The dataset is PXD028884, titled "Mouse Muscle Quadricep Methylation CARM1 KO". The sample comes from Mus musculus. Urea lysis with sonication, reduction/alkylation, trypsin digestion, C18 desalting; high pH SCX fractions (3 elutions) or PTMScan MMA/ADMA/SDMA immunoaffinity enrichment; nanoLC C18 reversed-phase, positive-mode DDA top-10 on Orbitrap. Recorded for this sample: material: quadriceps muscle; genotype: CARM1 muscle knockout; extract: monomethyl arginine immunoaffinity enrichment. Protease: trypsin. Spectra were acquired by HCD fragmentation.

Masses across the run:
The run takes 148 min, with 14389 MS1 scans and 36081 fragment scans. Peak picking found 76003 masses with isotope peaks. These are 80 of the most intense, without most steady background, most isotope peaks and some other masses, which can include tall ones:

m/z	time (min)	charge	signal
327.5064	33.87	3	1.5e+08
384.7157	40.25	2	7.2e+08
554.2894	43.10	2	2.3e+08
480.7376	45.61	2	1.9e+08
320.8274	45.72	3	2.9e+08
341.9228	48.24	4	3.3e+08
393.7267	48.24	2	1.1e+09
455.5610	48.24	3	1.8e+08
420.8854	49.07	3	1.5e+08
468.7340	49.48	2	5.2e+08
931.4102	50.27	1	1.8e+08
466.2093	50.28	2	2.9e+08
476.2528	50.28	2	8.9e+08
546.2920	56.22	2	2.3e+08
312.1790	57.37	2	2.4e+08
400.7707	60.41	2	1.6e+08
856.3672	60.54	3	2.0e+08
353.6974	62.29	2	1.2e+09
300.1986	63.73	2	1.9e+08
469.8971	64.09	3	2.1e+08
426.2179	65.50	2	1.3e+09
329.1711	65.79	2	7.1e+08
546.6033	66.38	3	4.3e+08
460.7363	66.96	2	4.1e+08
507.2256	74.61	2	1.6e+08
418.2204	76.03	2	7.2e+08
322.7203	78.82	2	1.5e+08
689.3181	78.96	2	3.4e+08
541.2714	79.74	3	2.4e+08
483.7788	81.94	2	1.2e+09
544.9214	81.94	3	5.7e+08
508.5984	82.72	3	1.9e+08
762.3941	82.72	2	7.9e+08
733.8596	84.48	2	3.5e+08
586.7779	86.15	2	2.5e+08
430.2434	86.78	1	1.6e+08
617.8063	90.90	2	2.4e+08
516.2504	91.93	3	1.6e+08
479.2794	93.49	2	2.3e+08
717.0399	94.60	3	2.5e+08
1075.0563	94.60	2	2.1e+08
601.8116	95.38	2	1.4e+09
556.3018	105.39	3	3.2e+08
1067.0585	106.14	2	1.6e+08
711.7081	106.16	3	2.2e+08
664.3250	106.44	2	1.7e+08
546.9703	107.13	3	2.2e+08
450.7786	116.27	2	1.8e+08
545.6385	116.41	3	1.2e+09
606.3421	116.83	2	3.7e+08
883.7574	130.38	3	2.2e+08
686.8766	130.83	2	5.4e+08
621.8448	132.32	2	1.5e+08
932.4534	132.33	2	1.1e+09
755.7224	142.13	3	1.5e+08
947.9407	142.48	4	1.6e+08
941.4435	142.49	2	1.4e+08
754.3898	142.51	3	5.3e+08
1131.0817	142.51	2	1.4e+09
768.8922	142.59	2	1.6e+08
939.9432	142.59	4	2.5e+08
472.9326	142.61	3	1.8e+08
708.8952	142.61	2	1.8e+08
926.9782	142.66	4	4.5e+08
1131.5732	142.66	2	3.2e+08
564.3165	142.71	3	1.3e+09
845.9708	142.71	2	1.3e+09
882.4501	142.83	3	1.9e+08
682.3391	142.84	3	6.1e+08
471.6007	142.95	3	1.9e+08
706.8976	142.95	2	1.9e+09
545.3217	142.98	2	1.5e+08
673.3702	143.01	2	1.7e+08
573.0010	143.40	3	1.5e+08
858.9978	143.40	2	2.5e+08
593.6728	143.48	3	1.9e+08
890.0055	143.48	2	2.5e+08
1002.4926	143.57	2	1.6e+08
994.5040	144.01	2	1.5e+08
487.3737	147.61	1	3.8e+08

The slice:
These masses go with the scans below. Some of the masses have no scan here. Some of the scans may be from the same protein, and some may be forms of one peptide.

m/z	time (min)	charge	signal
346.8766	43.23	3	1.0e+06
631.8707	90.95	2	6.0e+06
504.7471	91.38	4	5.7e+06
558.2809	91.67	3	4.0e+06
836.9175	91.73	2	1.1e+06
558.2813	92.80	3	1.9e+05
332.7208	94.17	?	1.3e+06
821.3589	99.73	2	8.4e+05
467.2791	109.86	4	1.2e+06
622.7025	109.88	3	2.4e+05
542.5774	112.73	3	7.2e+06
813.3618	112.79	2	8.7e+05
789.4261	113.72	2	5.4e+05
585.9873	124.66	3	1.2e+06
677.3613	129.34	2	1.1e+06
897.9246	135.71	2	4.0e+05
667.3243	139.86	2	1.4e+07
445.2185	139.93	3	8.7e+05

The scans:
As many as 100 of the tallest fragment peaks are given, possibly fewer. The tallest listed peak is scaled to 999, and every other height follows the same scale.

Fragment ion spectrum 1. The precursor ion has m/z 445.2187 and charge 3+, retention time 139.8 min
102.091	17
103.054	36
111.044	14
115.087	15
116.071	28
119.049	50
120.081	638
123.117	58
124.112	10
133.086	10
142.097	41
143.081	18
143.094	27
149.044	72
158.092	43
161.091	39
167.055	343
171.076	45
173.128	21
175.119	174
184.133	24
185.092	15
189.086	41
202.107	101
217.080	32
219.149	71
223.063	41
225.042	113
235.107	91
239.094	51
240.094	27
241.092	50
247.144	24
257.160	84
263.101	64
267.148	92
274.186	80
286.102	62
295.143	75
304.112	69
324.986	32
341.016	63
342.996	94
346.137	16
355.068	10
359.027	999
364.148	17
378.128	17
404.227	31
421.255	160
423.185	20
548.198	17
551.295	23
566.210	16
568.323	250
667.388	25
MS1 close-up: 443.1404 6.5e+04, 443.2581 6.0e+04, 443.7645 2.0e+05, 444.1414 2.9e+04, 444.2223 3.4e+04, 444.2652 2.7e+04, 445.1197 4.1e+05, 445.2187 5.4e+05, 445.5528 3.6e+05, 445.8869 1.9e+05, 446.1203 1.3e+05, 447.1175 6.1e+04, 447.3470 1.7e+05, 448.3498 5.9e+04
First choice: TSDFDTVFFVR
Assignment confidence: confident, 99%
Alternatives: none
Fragment matches:
m/z 175.12: y1
m/z 274.19: y2
m/z 421.26: y3
m/z 568.32: y4
m/z 667.39: y5
m/z 189.09: b2
m/z 304.11: b3
m/z 566.21: b5
m/z 158.09: y1-NH3
m/z 257.16: y2-NH3
m/z 404.23: y3-NH3
m/z 551.30: y4-NH3
m/z 171.08: b2-H2O
m/z 286.10: b3-H2O
m/z 548.20: b5-H2O
m/z 161.09: a2
m/z 346.14: internal-FDT-H2O
m/z 364.15: internal-FDT
m/z 378.13: internal-DFD
m/z 120.08: immonium F

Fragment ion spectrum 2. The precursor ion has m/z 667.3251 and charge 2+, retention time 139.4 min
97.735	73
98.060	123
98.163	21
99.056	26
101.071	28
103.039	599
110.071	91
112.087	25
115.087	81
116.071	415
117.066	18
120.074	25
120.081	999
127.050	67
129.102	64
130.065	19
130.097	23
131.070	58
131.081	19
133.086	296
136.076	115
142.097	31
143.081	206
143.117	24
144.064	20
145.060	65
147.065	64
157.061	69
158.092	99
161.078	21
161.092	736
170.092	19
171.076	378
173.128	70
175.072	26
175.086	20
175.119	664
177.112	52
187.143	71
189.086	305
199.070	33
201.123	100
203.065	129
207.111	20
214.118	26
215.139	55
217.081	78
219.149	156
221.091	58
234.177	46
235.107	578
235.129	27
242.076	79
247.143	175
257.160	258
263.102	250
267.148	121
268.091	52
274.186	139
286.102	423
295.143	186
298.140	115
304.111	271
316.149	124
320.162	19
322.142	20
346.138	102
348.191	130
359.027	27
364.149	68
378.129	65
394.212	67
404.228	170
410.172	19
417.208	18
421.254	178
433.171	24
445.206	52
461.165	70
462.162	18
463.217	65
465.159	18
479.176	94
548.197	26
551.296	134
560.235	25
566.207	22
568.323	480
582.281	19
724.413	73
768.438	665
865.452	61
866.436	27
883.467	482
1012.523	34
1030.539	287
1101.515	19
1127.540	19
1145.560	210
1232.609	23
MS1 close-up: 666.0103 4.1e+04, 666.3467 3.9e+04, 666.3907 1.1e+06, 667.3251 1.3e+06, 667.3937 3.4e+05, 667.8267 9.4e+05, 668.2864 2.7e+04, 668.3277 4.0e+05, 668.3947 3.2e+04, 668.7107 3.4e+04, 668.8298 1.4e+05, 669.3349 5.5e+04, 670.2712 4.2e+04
The same neutral mass as scan 1, in a different charge state and at about the same time. Shared peaks include scan 1's b2, b3, b5, y1, y2, y3 and y4.
First choice: TSDFDTVFFVR
Assignment confidence: confident, 99%
Alternatives: none
Fragment matches:
m/z 175.12: y1
m/z 274.19: y2
m/z 421.25: y3
m/z 568.32: y4
m/z 768.44: y6
m/z 883.47: y7
m/z 1030.54: y8
m/z 1145.56: y9
m/z 189.09: b2
m/z 304.11: b3
m/z 566.21: b5
m/z 158.09: y1-NH3
m/z 257.16: y2-NH3
m/z 404.23: y3-NH3
m/z 551.30: y4-NH3
m/z 865.45: y7-H2O
m/z 866.44: y7-NH3
m/z 1012.52: y8-H2O
m/z 1127.54: y9-H2O
m/z 171.08: b2-H2O
m/z 286.10: b3-H2O
m/z 433.17: b4-H2O
m/z 548.20: b5-H2O
m/z 161.09: a2
m/z 173.13: internal-TV-CO
m/z 175.07: internal-SD-CO
m/z 199.07: internal-DT-H2O
m/z 201.12: internal-TV
m/z 203.07: internal-SD
m/z 217.08: internal-DT
m/z 219.15: internal-VF-CO
m/z 235.11: internal-DF-CO
m/z 247.14: internal-VF
m/z 263.10: internal-DF
m/z 267.15: internal-FF-CO
m/z 295.14: internal-FF
m/z 298.14: internal-DTV-H2O
m/z 316.15: internal-DTV
m/z 346.14: internal-FDT-H2O
m/z 348.19: internal-TVF
m/z 364.15: internal-FDT
m/z 378.13: internal-DFD
m/z 394.21: internal-VFF
m/z 463.22: internal-FDTV
m/z 465.16: internal-SDFD
m/z 479.18: internal-DFDT
m/z 112.09: immonium R-NH3
m/z 120.08: immonium F

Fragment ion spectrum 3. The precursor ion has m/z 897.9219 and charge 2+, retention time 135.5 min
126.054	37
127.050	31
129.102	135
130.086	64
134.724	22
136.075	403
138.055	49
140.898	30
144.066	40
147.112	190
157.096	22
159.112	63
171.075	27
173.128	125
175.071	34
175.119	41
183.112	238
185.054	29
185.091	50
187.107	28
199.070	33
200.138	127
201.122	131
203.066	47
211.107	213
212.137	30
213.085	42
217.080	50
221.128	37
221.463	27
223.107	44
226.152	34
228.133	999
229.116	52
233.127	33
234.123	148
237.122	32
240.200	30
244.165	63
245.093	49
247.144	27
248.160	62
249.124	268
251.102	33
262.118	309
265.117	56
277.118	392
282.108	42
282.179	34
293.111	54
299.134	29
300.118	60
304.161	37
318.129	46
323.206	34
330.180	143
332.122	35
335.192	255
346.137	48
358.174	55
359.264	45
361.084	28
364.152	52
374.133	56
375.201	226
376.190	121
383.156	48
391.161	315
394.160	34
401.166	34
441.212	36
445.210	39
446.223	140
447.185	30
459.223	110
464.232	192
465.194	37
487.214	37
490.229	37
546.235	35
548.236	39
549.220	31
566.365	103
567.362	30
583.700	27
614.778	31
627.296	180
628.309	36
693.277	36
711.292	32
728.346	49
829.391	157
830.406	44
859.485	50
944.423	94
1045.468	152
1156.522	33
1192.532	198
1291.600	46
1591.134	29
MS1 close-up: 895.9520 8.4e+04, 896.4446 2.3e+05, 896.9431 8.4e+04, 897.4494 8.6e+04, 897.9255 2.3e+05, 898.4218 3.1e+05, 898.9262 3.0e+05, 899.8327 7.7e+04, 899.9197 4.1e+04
First choice: INFEVFTDTTYESTK
Assignment confidence: confident, 99%
Alternatives: none
Fragment matches:
m/z 147.11: y1
m/z 248.16: y2
m/z 335.19: y3
m/z 464.23: y4
m/z 627.30: y5
m/z 728.35: y6
m/z 829.39: y7
m/z 944.42: y8
m/z 1045.47: y9
m/z 1192.53: y10
m/z 1291.60: y11
m/z 228.13: b2
m/z 375.20: b3
m/z 129.10: y1-H2O
m/z 130.09: y1-NH3
m/z 446.22: y4-H2O
m/z 211.11: b2-NH3
m/z 358.17: b3-NH3
m/z 487.21: b4-NH3
m/z 200.14: a2
m/z 199.07: internal-TD-H2O
m/z 201.12: internal-EV-CO
m/z 217.08: internal-TD
m/z 221.13: internal-FT-CO
m/z 229.12: internal-EV
m/z 234.12: internal-NF-CO
m/z 237.12: internal-TY-CO
m/z 247.14: internal-VF
m/z 249.12: internal-FT
m/z 262.12: internal-NF
m/z 265.12: internal-TY
m/z 277.12: internal-FE
m/z 293.11: internal-YE
m/z 300.12: internal-TDT-H2O
m/z 318.13: internal-TDT
m/z 391.16: internal-NFE
m/z 394.16: internal-TYE
m/z 465.19: internal-FTDT
m/z 490.23: internal-NFEV
m/z 136.08: immonium Y

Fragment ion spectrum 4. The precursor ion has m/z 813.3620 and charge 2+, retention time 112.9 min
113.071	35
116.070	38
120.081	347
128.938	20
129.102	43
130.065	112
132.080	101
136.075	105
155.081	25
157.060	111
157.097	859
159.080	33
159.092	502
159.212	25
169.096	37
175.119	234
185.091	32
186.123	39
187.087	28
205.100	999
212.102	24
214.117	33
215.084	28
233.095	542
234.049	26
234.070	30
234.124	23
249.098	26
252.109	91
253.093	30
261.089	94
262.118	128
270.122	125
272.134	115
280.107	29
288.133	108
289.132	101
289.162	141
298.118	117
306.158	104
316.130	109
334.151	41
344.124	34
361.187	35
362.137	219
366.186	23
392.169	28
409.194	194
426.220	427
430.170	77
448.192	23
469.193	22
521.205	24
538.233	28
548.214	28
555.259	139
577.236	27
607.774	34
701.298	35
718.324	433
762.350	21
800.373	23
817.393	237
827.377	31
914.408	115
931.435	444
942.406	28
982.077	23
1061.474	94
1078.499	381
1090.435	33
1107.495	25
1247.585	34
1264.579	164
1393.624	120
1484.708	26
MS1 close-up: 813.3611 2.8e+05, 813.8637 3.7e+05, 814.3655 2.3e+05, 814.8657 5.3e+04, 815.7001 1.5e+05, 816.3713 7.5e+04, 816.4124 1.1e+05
First choice: TMEWFNVYEHNR
Assignment confidence: confident, 99%
Alternatives: none
Fragment matches:
m/z 175.12: y1
m/z 289.16: y2
m/z 426.22: y3
m/z 555.26: y4
m/z 718.32: y5
m/z 817.39: y6
m/z 931.44: y7
m/z 1078.50: y8
m/z 1264.58: y9
m/z 1393.62: y10
m/z 233.10: b2
m/z 362.14: b3
m/z 548.21: b4
m/z 272.13: y2-NH3
m/z 538.23: y4-NH3
m/z 701.30: y5-NH3
m/z 800.37: y6-NH3
m/z 914.41: y7-NH3
m/z 1061.47: y8-NH3
m/z 215.08: b2-H2O
m/z 344.12: b3-H2O
m/z 205.10: a2
m/z 186.12: internal-NV-CO
m/z 214.12: internal-NV
m/z 234.12: internal-FN-CO
m/z 252.11: internal-HN
m/z 261.09: internal-ME
m/z 262.12: internal-FN
m/z 288.13: internal-EW-CO
m/z 298.12: internal-EW-H2O
m/z 306.16: internal-WF-CO
m/z 316.13: internal-EW
m/z 334.15: internal-WF
m/z 361.19: internal-FNV
m/z 430.17: internal-YEH
m/z 577.24: internal-EWFN
m/z 120.08: immonium F
m/z 136.08: immonium Y
m/z 159.09: immonium W

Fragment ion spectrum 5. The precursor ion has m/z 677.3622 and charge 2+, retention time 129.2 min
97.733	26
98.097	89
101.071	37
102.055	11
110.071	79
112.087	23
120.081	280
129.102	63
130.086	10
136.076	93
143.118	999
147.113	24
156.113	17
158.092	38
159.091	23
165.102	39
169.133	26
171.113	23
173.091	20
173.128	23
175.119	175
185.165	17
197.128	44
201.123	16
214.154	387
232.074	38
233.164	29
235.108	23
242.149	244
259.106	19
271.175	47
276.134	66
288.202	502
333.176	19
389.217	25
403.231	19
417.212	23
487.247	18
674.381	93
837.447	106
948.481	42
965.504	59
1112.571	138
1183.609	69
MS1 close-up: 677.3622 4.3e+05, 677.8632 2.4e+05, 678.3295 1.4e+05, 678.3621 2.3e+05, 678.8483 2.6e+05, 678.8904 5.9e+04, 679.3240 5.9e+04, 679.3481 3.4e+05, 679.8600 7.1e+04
First choice: [Carbamidomethyl]-IAFQYGITDLR
Assignment confidence: fairly confident, 90%
Alternatives: none
Fragment matches:
m/z 175.12: y1
m/z 288.20: y2
m/z 403.23: y3
m/z 674.38: y6
m/z 837.45: y7
m/z 965.50: y8
m/z 1112.57: y9
m/z 1183.61: y10
m/z 171.11: b1
m/z 242.15: b2
m/z 389.22: b3
m/z 158.09: y1-NH3
m/z 271.18: y2-NH3
m/z 487.25: y4-NH3
m/z 948.48: y8-NH3
m/z 143.12: a1
m/z 214.15: a2
m/z 276.13: internal-FQ
m/z 101.07: immonium Q
m/z 112.09: immonium R-NH3
m/z 120.08: immonium F
m/z 136.08: immonium Y

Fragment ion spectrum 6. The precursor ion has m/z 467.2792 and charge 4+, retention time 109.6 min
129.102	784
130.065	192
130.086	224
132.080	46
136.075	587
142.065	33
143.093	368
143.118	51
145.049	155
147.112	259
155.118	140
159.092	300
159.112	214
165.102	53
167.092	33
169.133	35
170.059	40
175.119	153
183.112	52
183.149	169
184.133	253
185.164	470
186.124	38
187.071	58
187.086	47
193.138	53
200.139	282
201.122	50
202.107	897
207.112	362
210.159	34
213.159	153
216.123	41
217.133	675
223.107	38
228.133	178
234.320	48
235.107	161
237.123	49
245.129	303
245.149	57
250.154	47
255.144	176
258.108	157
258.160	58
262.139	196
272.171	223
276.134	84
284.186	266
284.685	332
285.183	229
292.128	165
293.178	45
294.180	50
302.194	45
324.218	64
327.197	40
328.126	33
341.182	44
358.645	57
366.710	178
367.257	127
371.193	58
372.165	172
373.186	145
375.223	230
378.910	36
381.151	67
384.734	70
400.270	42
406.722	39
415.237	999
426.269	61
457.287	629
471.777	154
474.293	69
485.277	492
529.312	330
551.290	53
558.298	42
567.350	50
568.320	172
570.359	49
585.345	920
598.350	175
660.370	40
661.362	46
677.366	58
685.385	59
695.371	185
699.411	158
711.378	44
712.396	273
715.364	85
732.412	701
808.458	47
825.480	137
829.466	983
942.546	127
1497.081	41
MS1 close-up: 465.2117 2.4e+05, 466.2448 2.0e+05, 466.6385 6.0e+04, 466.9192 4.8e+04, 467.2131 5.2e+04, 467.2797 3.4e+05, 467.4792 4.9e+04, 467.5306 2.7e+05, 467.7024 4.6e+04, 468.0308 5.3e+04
First choice: KVGEALNLVIPFQGKPR
Assignment confidence: confident, 99%
Alternatives: none
Fragment matches:
m/z 175.12: y1
m/z 272.17: y2
m/z 400.27: y3
m/z 457.29: y4
m/z 585.35: y5
m/z 293.18: y5^2+
m/z 732.41: y6
m/z 366.71: y6^2+
m/z 829.47: y7
m/z 415.24: y7^2+
m/z 942.55: y8
m/z 471.78: y8^2+
m/z 598.35: b6
m/z 712.40: b7
m/z 825.48: b8
m/z 255.14: y2-NH3
m/z 568.32: y5-NH3
m/z 406.72: y7-NH3^2+
m/z 210.16: b2-H2O
m/z 695.37: b7-NH3
m/z 808.46: b8-NH3
m/z 570.36: a6
m/z 258.11: internal-GEA
m/z 371.19: internal-GEAL
m/z 373.19: internal-PFQ
m/z 558.30: internal-PFQGK

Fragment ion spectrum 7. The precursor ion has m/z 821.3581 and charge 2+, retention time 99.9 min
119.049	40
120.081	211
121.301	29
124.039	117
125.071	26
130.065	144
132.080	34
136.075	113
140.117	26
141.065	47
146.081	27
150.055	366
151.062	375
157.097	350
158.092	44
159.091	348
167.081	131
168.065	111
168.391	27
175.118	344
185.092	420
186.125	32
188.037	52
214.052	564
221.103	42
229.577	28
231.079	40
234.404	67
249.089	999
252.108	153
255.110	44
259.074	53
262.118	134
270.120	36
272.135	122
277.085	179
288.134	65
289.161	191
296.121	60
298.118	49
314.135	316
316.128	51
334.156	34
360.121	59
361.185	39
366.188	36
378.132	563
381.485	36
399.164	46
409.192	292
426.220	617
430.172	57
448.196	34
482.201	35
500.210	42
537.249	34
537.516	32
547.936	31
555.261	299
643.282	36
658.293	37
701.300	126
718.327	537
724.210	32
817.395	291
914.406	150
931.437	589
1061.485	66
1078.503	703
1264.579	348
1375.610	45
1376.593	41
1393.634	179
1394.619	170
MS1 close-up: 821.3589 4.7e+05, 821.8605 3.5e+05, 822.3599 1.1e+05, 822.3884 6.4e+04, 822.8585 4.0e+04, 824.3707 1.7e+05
Against scan 4, this peptide measures about 15.99 Da heavier. Shared peaks include that scan's y3, y4, y5, y6, y7, y8, y9 and y10. Moved by the same mass: that scan's b2 to 249.09, b3 to 378.13.
First choice: TM[Oxidation]EWFNVYEHNR
Assignment confidence: confident, 99%
Alternatives: none
Fragment matches:
m/z 175.12: y1
m/z 289.16: y2
m/z 426.22: y3
m/z 555.26: y4
m/z 718.33: y5
m/z 817.40: y6
m/z 931.44: y7
m/z 1078.50: y8
m/z 1264.58: y9
m/z 1393.63: y10
m/z 249.09: b2
m/z 378.13: b3
m/z 158.09: y1-NH3
m/z 272.14: y2-NH3
m/z 409.19: y3-NH3
m/z 537.25: y4-H2O
m/z 701.30: y5-NH3
m/z 914.41: y7-NH3
m/z 1061.49: y8-NH3
m/z 1375.61: y10-H2O
m/z 1376.59: y10-NH3
m/z 185.09: b2-CH4SO
m/z 231.08: b2-H2O
m/z 314.14: b3-CH4SO
m/z 360.12: b3-H2O
m/z 500.21: b4-CH4SO
m/z 252.11: internal-HN
m/z 259.07: internal-M[Oxidation]E-H2O
m/z 262.12: internal-FN
m/z 277.09: internal-M[Oxidation]E
m/z 288.13: internal-EW-CO
m/z 298.12: internal-EW-H2O
m/z 316.13: internal-EW
m/z 334.16: internal-WF
m/z 361.19: internal-FNV
m/z 430.17: internal-YEH
m/z 448.20: internal-WFN
m/z 120.08: immonium F
m/z 136.08: immonium Y
m/z 159.09: immonium W

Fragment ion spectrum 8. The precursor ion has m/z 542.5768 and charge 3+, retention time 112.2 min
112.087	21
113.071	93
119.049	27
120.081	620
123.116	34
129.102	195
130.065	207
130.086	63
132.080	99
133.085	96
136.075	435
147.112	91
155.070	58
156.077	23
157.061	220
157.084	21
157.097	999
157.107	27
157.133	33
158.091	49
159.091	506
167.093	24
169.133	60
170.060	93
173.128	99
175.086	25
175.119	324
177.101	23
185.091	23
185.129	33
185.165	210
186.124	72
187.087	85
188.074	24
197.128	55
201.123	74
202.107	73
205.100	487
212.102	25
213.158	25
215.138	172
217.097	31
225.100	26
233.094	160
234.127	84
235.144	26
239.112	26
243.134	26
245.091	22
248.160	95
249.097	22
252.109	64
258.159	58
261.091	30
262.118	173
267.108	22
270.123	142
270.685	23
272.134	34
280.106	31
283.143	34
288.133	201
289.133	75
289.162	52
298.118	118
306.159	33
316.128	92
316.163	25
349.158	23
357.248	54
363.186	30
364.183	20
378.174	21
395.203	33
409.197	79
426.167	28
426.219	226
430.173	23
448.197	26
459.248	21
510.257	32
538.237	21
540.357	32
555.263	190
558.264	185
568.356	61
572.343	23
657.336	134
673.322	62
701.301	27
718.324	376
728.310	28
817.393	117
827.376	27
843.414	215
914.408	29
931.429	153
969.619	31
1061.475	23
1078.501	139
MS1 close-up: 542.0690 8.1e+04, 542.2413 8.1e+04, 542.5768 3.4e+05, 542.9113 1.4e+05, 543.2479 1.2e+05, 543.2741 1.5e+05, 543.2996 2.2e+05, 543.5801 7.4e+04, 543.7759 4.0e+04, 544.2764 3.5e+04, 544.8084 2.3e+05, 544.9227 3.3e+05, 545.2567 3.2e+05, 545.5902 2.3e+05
The same neutral mass as scan 4, at another charge. Shared peaks include that scan's y1, y2, y3, y4, y5, y6, y7 and y8.
First choice: TMEWFNVYEHNR
Assignment confidence: confident, 99%
Alternatives: none
Fragment matches:
m/z 175.12: y1
m/z 289.16: y2
m/z 426.22: y3
m/z 555.26: y4
m/z 718.32: y5
m/z 817.39: y6
m/z 409.20: y6^2+
m/z 931.43: y7
m/z 1078.50: y8
m/z 233.09: b2
m/z 157.11: y1-H2O
m/z 158.09: y1-NH3
m/z 272.13: y2-NH3
m/z 538.24: y4-NH3
m/z 701.30: y5-NH3
m/z 914.41: y7-NH3
m/z 1061.48: y8-NH3
m/z 205.10: a2
m/z 430.17: internal-YEH
m/z 448.20: internal-WFN
m/z 112.09: immonium R-NH3
m/z 120.08: immonium F
m/z 136.08: immonium Y
m/z 159.09: immonium W

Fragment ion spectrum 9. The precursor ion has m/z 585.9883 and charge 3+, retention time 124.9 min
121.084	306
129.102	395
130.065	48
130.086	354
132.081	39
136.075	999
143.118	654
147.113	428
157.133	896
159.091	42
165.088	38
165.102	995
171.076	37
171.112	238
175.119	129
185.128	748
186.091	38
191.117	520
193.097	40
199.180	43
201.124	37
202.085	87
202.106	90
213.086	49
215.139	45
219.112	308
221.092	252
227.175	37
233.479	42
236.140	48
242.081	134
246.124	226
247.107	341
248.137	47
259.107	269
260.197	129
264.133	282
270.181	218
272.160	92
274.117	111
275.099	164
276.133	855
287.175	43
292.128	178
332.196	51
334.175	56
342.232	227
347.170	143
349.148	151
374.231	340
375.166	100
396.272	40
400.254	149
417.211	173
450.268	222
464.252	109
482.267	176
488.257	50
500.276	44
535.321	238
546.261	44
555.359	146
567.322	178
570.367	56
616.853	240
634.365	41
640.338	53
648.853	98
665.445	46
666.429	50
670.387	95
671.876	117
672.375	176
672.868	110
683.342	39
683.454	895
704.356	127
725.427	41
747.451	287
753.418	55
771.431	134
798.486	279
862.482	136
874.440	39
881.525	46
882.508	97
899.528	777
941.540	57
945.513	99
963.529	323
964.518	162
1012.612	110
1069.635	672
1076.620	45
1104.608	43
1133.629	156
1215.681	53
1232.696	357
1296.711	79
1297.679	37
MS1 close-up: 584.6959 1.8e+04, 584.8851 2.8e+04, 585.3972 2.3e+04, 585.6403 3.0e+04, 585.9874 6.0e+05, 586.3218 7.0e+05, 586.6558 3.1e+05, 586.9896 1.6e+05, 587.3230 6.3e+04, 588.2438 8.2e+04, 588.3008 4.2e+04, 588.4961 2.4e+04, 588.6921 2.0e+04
First choice: IAFQYGITDLR[Methyl]GM[Oxidation]LK
Assignment confidence: fairly confident, 90%
Alternatives: none
Fragment matches:
m/z 147.11: y1
m/z 260.20: y2
m/z 464.25: y4
m/z 634.37: y5
m/z 747.45: y6
m/z 374.23: y6^2+
m/z 862.48: y7
m/z 963.53: y8
m/z 482.27: y8^2+
m/z 1076.62: y9
m/z 1133.63: y10
m/z 567.32: y10^2+
m/z 1296.71: y11
m/z 648.85: y11^2+
m/z 185.13: b2
m/z 332.20: b3
m/z 129.10: y1-H2O
m/z 130.09: y1-NH3
m/z 400.25: y4-CH4SO
m/z 683.45: y6-CH4SO
m/z 342.23: y6-CH4SO^2+
m/z 798.49: y7-CH4SO
m/z 899.53: y8-CH4SO
m/z 945.51: y8-H2O
m/z 450.27: y8-CH4SO^2+
m/z 1012.61: y9-CH4SO
m/z 1069.64: y10-CH4SO
m/z 535.32: y10-CH4SO^2+
m/z 1232.70: y11-CH4SO
m/z 616.85: y11-CH4SO^2+
m/z 640.34: y11-NH3^2+
m/z 157.13: a2
m/z 272.16: internal-GIT
m/z 334.18: internal-YGI
m/z 347.17: internal-AFQ
m/z 349.15: internal-QYG
m/z 136.08: immonium Y

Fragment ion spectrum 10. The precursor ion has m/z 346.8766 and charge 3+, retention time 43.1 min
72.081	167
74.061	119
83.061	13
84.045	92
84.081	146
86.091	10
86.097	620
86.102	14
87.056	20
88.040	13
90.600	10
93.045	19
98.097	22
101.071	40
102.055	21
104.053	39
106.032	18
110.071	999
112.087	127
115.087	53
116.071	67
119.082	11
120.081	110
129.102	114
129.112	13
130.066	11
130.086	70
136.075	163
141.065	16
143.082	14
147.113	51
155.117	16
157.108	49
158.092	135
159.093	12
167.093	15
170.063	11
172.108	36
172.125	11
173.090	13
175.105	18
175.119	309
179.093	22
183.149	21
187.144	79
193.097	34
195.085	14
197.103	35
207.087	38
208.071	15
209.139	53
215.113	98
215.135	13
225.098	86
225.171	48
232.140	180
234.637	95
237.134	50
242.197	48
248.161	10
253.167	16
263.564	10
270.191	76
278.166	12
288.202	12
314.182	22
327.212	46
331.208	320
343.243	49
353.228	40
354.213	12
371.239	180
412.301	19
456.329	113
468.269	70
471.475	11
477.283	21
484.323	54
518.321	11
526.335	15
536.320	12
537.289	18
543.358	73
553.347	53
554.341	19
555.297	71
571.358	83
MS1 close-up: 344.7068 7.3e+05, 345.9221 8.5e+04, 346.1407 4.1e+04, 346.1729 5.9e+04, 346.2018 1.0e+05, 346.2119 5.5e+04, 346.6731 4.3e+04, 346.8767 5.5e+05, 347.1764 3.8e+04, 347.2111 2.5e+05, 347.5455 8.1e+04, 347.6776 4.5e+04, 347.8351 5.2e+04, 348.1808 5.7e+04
First choice: RITISHVGR
Assignment confidence: confident, 99%
Alternatives: none
Fragment matches:
m/z 175.12: y1
m/z 232.14: y2
m/z 331.21: y3
m/z 468.27: y4
m/z 234.64: y4^2+
m/z 555.30: y5
m/z 270.19: b2
m/z 371.24: b3
m/z 484.32: b4
m/z 571.36: b5
m/z 157.11: y1-H2O
m/z 158.09: y1-NH3
m/z 215.11: y2-NH3
m/z 314.18: y3-NH3
m/z 537.29: y5-H2O
m/z 253.17: b2-NH3
m/z 353.23: b3-H2O
m/z 354.21: b3-NH3
m/z 553.35: b5-H2O
m/z 129.11: a1
m/z 242.20: a2
m/z 343.24: a3
m/z 456.33: a4
m/z 543.36: a5
m/z 197.10: internal-SH-CO
m/z 207.09: internal-SH-H2O
m/z 209.14: internal-HV-CO
m/z 225.10: internal-SH
m/z 237.13: internal-HV
m/z 72.08: immonium V
m/z 74.06: immonium T
m/z 86.10: immonium L/I
m/z 110.07: immonium H
m/z 112.09: immonium R-NH3
m/z 159.09: y1-NH3 M+1

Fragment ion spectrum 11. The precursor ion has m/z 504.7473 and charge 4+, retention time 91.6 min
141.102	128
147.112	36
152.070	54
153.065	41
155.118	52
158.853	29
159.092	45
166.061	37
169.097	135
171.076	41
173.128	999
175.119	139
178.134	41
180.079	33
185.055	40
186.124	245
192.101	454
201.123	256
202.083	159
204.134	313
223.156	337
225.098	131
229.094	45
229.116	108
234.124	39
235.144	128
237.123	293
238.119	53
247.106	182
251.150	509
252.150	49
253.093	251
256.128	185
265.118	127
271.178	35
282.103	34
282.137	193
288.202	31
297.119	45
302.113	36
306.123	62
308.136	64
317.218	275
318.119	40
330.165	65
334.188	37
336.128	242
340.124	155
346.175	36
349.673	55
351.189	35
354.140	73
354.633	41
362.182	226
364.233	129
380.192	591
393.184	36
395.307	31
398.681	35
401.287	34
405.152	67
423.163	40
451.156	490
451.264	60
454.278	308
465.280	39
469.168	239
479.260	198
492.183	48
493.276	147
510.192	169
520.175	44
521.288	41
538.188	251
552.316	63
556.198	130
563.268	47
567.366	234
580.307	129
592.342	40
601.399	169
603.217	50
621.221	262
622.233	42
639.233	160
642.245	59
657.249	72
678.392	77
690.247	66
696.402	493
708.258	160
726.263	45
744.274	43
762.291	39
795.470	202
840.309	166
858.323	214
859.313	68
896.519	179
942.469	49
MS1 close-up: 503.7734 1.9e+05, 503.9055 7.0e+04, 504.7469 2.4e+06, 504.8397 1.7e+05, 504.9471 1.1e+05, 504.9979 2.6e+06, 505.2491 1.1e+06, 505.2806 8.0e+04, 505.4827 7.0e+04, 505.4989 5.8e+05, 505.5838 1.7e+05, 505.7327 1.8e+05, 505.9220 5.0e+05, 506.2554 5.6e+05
First choice: ESHDSTSNVYTVELHIGK
Assignment confidence: confident, 99%
Alternatives: none
Fragment matches:
m/z 147.11: y1
m/z 204.13: y2
m/z 317.22: y3
m/z 454.28: y4
m/z 567.37: y5
m/z 696.40: y6
m/z 795.47: y7
m/z 896.52: y8
m/z 354.14: b3
m/z 469.17: b4
m/z 556.20: b5
m/z 657.25: b6
m/z 744.27: b7
m/z 858.32: b8
m/z 186.12: y2-H2O
m/z 678.39: y6-H2O
m/z 521.29: y9-H2O^2+
m/z 336.13: b3-H2O
m/z 451.16: b4-H2O
m/z 538.19: b5-H2O
m/z 639.23: b6-H2O
m/z 726.26: b7-H2O
m/z 840.31: b8-H2O
m/z 330.17: internal-TVE
m/z 340.12: internal-SHD
m/z 362.18: internal-ELH-H2O
m/z 364.23: internal-LHI
m/z 380.19: internal-ELH
m/z 479.26: internal-VELH
m/z 493.28: internal-ELHI

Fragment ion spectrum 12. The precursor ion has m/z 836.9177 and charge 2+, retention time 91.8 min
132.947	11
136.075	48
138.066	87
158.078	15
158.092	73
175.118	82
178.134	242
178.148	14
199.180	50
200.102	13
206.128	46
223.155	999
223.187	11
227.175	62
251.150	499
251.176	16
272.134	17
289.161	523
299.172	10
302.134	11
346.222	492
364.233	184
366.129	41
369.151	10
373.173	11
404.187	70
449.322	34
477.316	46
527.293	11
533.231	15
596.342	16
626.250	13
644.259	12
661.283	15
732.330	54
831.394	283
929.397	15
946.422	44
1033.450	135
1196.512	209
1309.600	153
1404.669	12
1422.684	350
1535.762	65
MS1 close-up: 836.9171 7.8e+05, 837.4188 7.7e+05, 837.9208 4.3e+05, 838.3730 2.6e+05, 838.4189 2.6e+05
First choice: HILIYSDVAQEDGGR
Assignment confidence: confident, 99%
Alternatives: none
Fragment matches:
m/z 175.12: y1
m/z 289.16: y3
m/z 404.19: y4
m/z 533.23: y5
m/z 661.28: y6
m/z 732.33: y7
m/z 831.39: y8
m/z 946.42: y9
m/z 1033.45: y10
m/z 1196.51: y11
m/z 1309.60: y12
m/z 1422.68: y13
m/z 1535.76: y14
m/z 251.15: b2
m/z 364.23: b3
m/z 477.32: b4
m/z 158.09: y1-NH3
m/z 272.13: y3-NH3
m/z 644.26: y6-NH3
m/z 929.40: y9-NH3
m/z 1404.67: y13-H2O
m/z 346.22: b3-H2O
m/z 223.16: a2
m/z 449.32: a4
m/z 199.18: internal-IL-CO
m/z 200.10: internal-AQ
m/z 227.18: internal-IL
m/z 299.17: internal-VAQ
m/z 302.13: internal-SDV
m/z 366.13: internal-YSD
m/z 373.17: internal-SDVA
m/z 136.08: immonium Y

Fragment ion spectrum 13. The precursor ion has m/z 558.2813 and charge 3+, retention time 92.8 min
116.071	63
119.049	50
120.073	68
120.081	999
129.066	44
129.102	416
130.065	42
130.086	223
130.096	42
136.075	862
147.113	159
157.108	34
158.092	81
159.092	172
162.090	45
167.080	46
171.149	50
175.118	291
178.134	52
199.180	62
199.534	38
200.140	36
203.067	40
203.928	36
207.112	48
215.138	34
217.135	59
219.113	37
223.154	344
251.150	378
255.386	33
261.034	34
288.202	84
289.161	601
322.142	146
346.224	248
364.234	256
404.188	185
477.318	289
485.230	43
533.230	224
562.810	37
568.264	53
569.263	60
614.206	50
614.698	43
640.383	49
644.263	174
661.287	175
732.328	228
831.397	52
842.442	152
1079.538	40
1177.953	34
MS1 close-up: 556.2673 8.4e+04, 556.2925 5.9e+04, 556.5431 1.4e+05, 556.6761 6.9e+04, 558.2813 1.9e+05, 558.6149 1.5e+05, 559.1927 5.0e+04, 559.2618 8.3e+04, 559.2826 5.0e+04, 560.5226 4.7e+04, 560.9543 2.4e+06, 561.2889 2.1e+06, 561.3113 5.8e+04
Same neutral mass as scan 12, in a different charge state. The peaks in common include that scan's b4, y1, y3, y4, y5, y6, y7 and y8.
First choice: HILIYSDVAQEDGGR
Assignment confidence: confident, 99%
Alternatives: none
Fragment matches:
m/z 175.12: y1
m/z 289.16: y3
m/z 404.19: y4
m/z 533.23: y5
m/z 661.29: y6
m/z 732.33: y7
m/z 831.40: y8
m/z 251.15: b2
m/z 364.23: b3
m/z 477.32: b4
m/z 640.38: b5
m/z 842.44: b7
m/z 157.11: y1-H2O
m/z 158.09: y1-NH3
m/z 644.26: y6-NH3
m/z 322.14: y6-H2O^2+
m/z 346.22: b3-H2O
m/z 223.15: a2
m/z 203.07: internal-SD
m/z 136.08: immonium Y

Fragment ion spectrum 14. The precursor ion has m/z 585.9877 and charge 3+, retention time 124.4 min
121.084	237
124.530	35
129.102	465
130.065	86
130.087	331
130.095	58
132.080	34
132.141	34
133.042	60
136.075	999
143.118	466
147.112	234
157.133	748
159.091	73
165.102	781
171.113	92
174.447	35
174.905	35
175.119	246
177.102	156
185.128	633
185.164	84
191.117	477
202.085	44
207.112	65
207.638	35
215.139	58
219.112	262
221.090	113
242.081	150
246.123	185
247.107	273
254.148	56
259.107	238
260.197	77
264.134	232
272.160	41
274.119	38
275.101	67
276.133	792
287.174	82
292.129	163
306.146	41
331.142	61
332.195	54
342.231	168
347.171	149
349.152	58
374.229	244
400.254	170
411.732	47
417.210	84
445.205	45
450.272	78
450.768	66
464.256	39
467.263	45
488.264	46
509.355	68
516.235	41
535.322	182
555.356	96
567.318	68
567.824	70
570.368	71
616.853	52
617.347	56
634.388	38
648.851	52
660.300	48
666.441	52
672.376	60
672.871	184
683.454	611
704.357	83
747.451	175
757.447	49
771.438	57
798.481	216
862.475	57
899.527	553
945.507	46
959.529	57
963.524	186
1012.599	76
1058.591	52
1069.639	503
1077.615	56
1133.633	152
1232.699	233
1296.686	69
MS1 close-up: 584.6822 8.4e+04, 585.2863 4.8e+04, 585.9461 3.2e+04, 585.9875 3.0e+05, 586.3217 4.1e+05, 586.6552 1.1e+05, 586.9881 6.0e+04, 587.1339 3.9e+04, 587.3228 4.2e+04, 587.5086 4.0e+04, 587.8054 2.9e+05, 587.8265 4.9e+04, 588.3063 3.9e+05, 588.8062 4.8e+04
Same precursor as scan 9. Recurring here: scan 9's y6, y6^2+, y7, y8, y10, y10^2+, y11 and y11^2+.
First choice: IAFQYGITDLR[Methyl]GM[Oxidation]LK
Assignment confidence: fairly confident, 90%
Alternatives: none
Fragment matches:
m/z 147.11: y1
m/z 260.20: y2
m/z 464.26: y4
m/z 747.45: y6
m/z 374.23: y6^2+
m/z 862.48: y7
m/z 963.52: y8
m/z 1133.63: y10
m/z 567.32: y10^2+
m/z 1296.69: y11
m/z 648.85: y11^2+
m/z 185.13: b2
m/z 332.20: b3
m/z 129.10: y1-H2O
m/z 130.09: y1-NH3
m/z 400.25: y4-CH4SO
m/z 570.37: y5-CH4SO
m/z 617.35: y5-NH3
m/z 683.45: y6-CH4SO
m/z 342.23: y6-CH4SO^2+
m/z 798.48: y7-CH4SO
m/z 899.53: y8-CH4SO
m/z 945.51: y8-H2O
m/z 1058.59: y9-H2O
m/z 1069.64: y10-CH4SO
m/z 535.32: y10-CH4SO^2+
m/z 1232.70: y11-CH4SO
m/z 616.85: y11-CH4SO^2+
m/z 157.13: a2
m/z 254.15: internal-GIT-H2O
m/z 272.16: internal-GIT
m/z 347.17: internal-AFQ
m/z 349.15: internal-QYG
m/z 488.26: internal-LR[Methyl]GM[Oxidation]
m/z 136.08: immonium Y
m/z 567.82: y10^2+ M+1

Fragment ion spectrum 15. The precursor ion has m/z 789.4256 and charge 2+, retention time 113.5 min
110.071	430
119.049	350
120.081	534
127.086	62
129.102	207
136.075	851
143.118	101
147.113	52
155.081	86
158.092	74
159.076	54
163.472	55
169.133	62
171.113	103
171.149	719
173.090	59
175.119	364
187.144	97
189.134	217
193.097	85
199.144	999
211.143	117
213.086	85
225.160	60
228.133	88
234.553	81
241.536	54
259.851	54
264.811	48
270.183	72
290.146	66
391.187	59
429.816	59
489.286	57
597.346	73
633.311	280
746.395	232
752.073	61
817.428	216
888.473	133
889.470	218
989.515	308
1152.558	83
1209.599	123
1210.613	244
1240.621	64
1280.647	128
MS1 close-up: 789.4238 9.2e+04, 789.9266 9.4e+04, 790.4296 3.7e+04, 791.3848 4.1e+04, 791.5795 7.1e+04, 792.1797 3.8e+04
First choice: VVVAGYTAALNC[Carbamidomethyl]AVR[Methyl]
Assignment confidence: leaning, 80%
Alternatives: another sequence or form (doubtful, 20%)
Fragment matches:
m/z 189.13: y1
m/z 633.31: y5
m/z 746.40: y6
m/z 817.43: y7
m/z 888.47: y8
m/z 989.52: y9
m/z 1209.60: y11
m/z 1280.65: y12
m/z 199.14: b2
m/z 171.15: a2
m/z 143.12: internal-VA-CO
m/z 155.08: internal-TA-H2O
m/z 171.11: internal-VA
m/z 173.09: internal-TA
m/z 228.13: internal-LN
m/z 136.08: immonium Y

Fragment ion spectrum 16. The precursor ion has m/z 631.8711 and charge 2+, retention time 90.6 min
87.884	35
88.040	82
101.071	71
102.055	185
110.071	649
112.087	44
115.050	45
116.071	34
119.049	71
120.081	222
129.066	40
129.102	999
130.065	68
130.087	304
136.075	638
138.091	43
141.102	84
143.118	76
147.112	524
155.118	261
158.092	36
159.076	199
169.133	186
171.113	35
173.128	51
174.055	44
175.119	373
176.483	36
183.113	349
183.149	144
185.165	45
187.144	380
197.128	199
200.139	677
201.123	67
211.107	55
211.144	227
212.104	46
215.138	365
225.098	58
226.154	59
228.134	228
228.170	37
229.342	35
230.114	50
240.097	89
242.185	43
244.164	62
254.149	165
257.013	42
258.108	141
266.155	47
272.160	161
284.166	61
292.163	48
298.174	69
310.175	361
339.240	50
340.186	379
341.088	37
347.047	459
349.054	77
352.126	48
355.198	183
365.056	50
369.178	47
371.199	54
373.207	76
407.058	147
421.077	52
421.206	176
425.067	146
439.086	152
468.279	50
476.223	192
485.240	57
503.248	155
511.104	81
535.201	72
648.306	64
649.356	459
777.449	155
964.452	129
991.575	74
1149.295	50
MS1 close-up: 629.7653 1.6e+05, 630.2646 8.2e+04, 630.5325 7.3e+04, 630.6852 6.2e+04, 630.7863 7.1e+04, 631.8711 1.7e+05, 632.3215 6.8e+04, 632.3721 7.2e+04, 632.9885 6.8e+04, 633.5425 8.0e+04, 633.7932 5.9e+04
First choice: TGITLKPLEYK
Assignment confidence: confident, 99%
Alternatives: none
Fragment matches:
m/z 147.11: y1
m/z 310.18: y2
m/z 649.36: y5
m/z 777.45: y6
m/z 991.58: y8
m/z 159.08: b2
m/z 272.16: b3
m/z 373.21: b4
m/z 129.10: y1-H2O
m/z 130.09: y1-NH3
m/z 292.16: y2-H2O
m/z 421.21: y3-H2O
m/z 254.15: b3-H2O
m/z 355.20: b4-H2O
m/z 468.28: b5-H2O
m/z 244.16: a3
m/z 339.24: internal-LKP
m/z 340.19: internal-PLE
m/z 503.25: internal-PLEY
m/z 102.06: immonium E
m/z 136.08: immonium Y

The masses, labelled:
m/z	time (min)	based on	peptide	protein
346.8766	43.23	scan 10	RITISHVGR	Mybpc2
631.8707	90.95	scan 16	TGITLKPLEYK	Mybpc2
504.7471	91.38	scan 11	ESHDSTSNVYTVELHIGK	Mybpc2
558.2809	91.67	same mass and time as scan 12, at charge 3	HILIYSDVAQEDGGR	Mybpc2
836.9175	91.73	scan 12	HILIYSDVAQEDGGR	Mybpc2
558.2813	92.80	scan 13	HILIYSDVAQEDGGR	Mybpc2
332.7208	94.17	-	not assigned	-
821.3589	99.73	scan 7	TM[Oxidation]EWFNVYEHNR	Mybpc2
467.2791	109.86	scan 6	KVGEALNLVIPFQGKPR	Mybpc2
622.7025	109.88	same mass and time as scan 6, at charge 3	KVGEALNLVIPFQGKPR	Mybpc2
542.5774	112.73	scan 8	TMEWFNVYEHNR	Mybpc2
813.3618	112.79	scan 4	TMEWFNVYEHNR	Mybpc2
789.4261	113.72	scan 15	VVVAGYTAALNC[Carbamidomethyl]AVR[Methyl] (uncertain)	Mybpc2, if the peptide is right
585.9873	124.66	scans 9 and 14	IAFQYGITDLR[Methyl]GM[Oxidation]LK	Mybpc2
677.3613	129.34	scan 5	[Carbamidomethyl]-IAFQYGITDLR	Mybpc2
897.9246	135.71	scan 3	INFEVFTDTTYESTK	Mybpc2
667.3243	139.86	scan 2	TSDFDTVFFVR	Mybpc2
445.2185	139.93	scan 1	TSDFDTVFFVR	Mybpc2

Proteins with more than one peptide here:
- Scans 1, 2, 3, 4, 5, 6, 7, 8, 9, 10, 11, 12, 13, 14 and 16: 10 peptides of Myosin-binding protein C, fast-type (Mybpc2, Q5XKE0). These scans cover residues 104-121, 224-238, 399-413, 478-486, 683-697, 848-864, 885-895, 971-982 and 1025-1035 of its 1136 residues. Scan 15 may belong here too.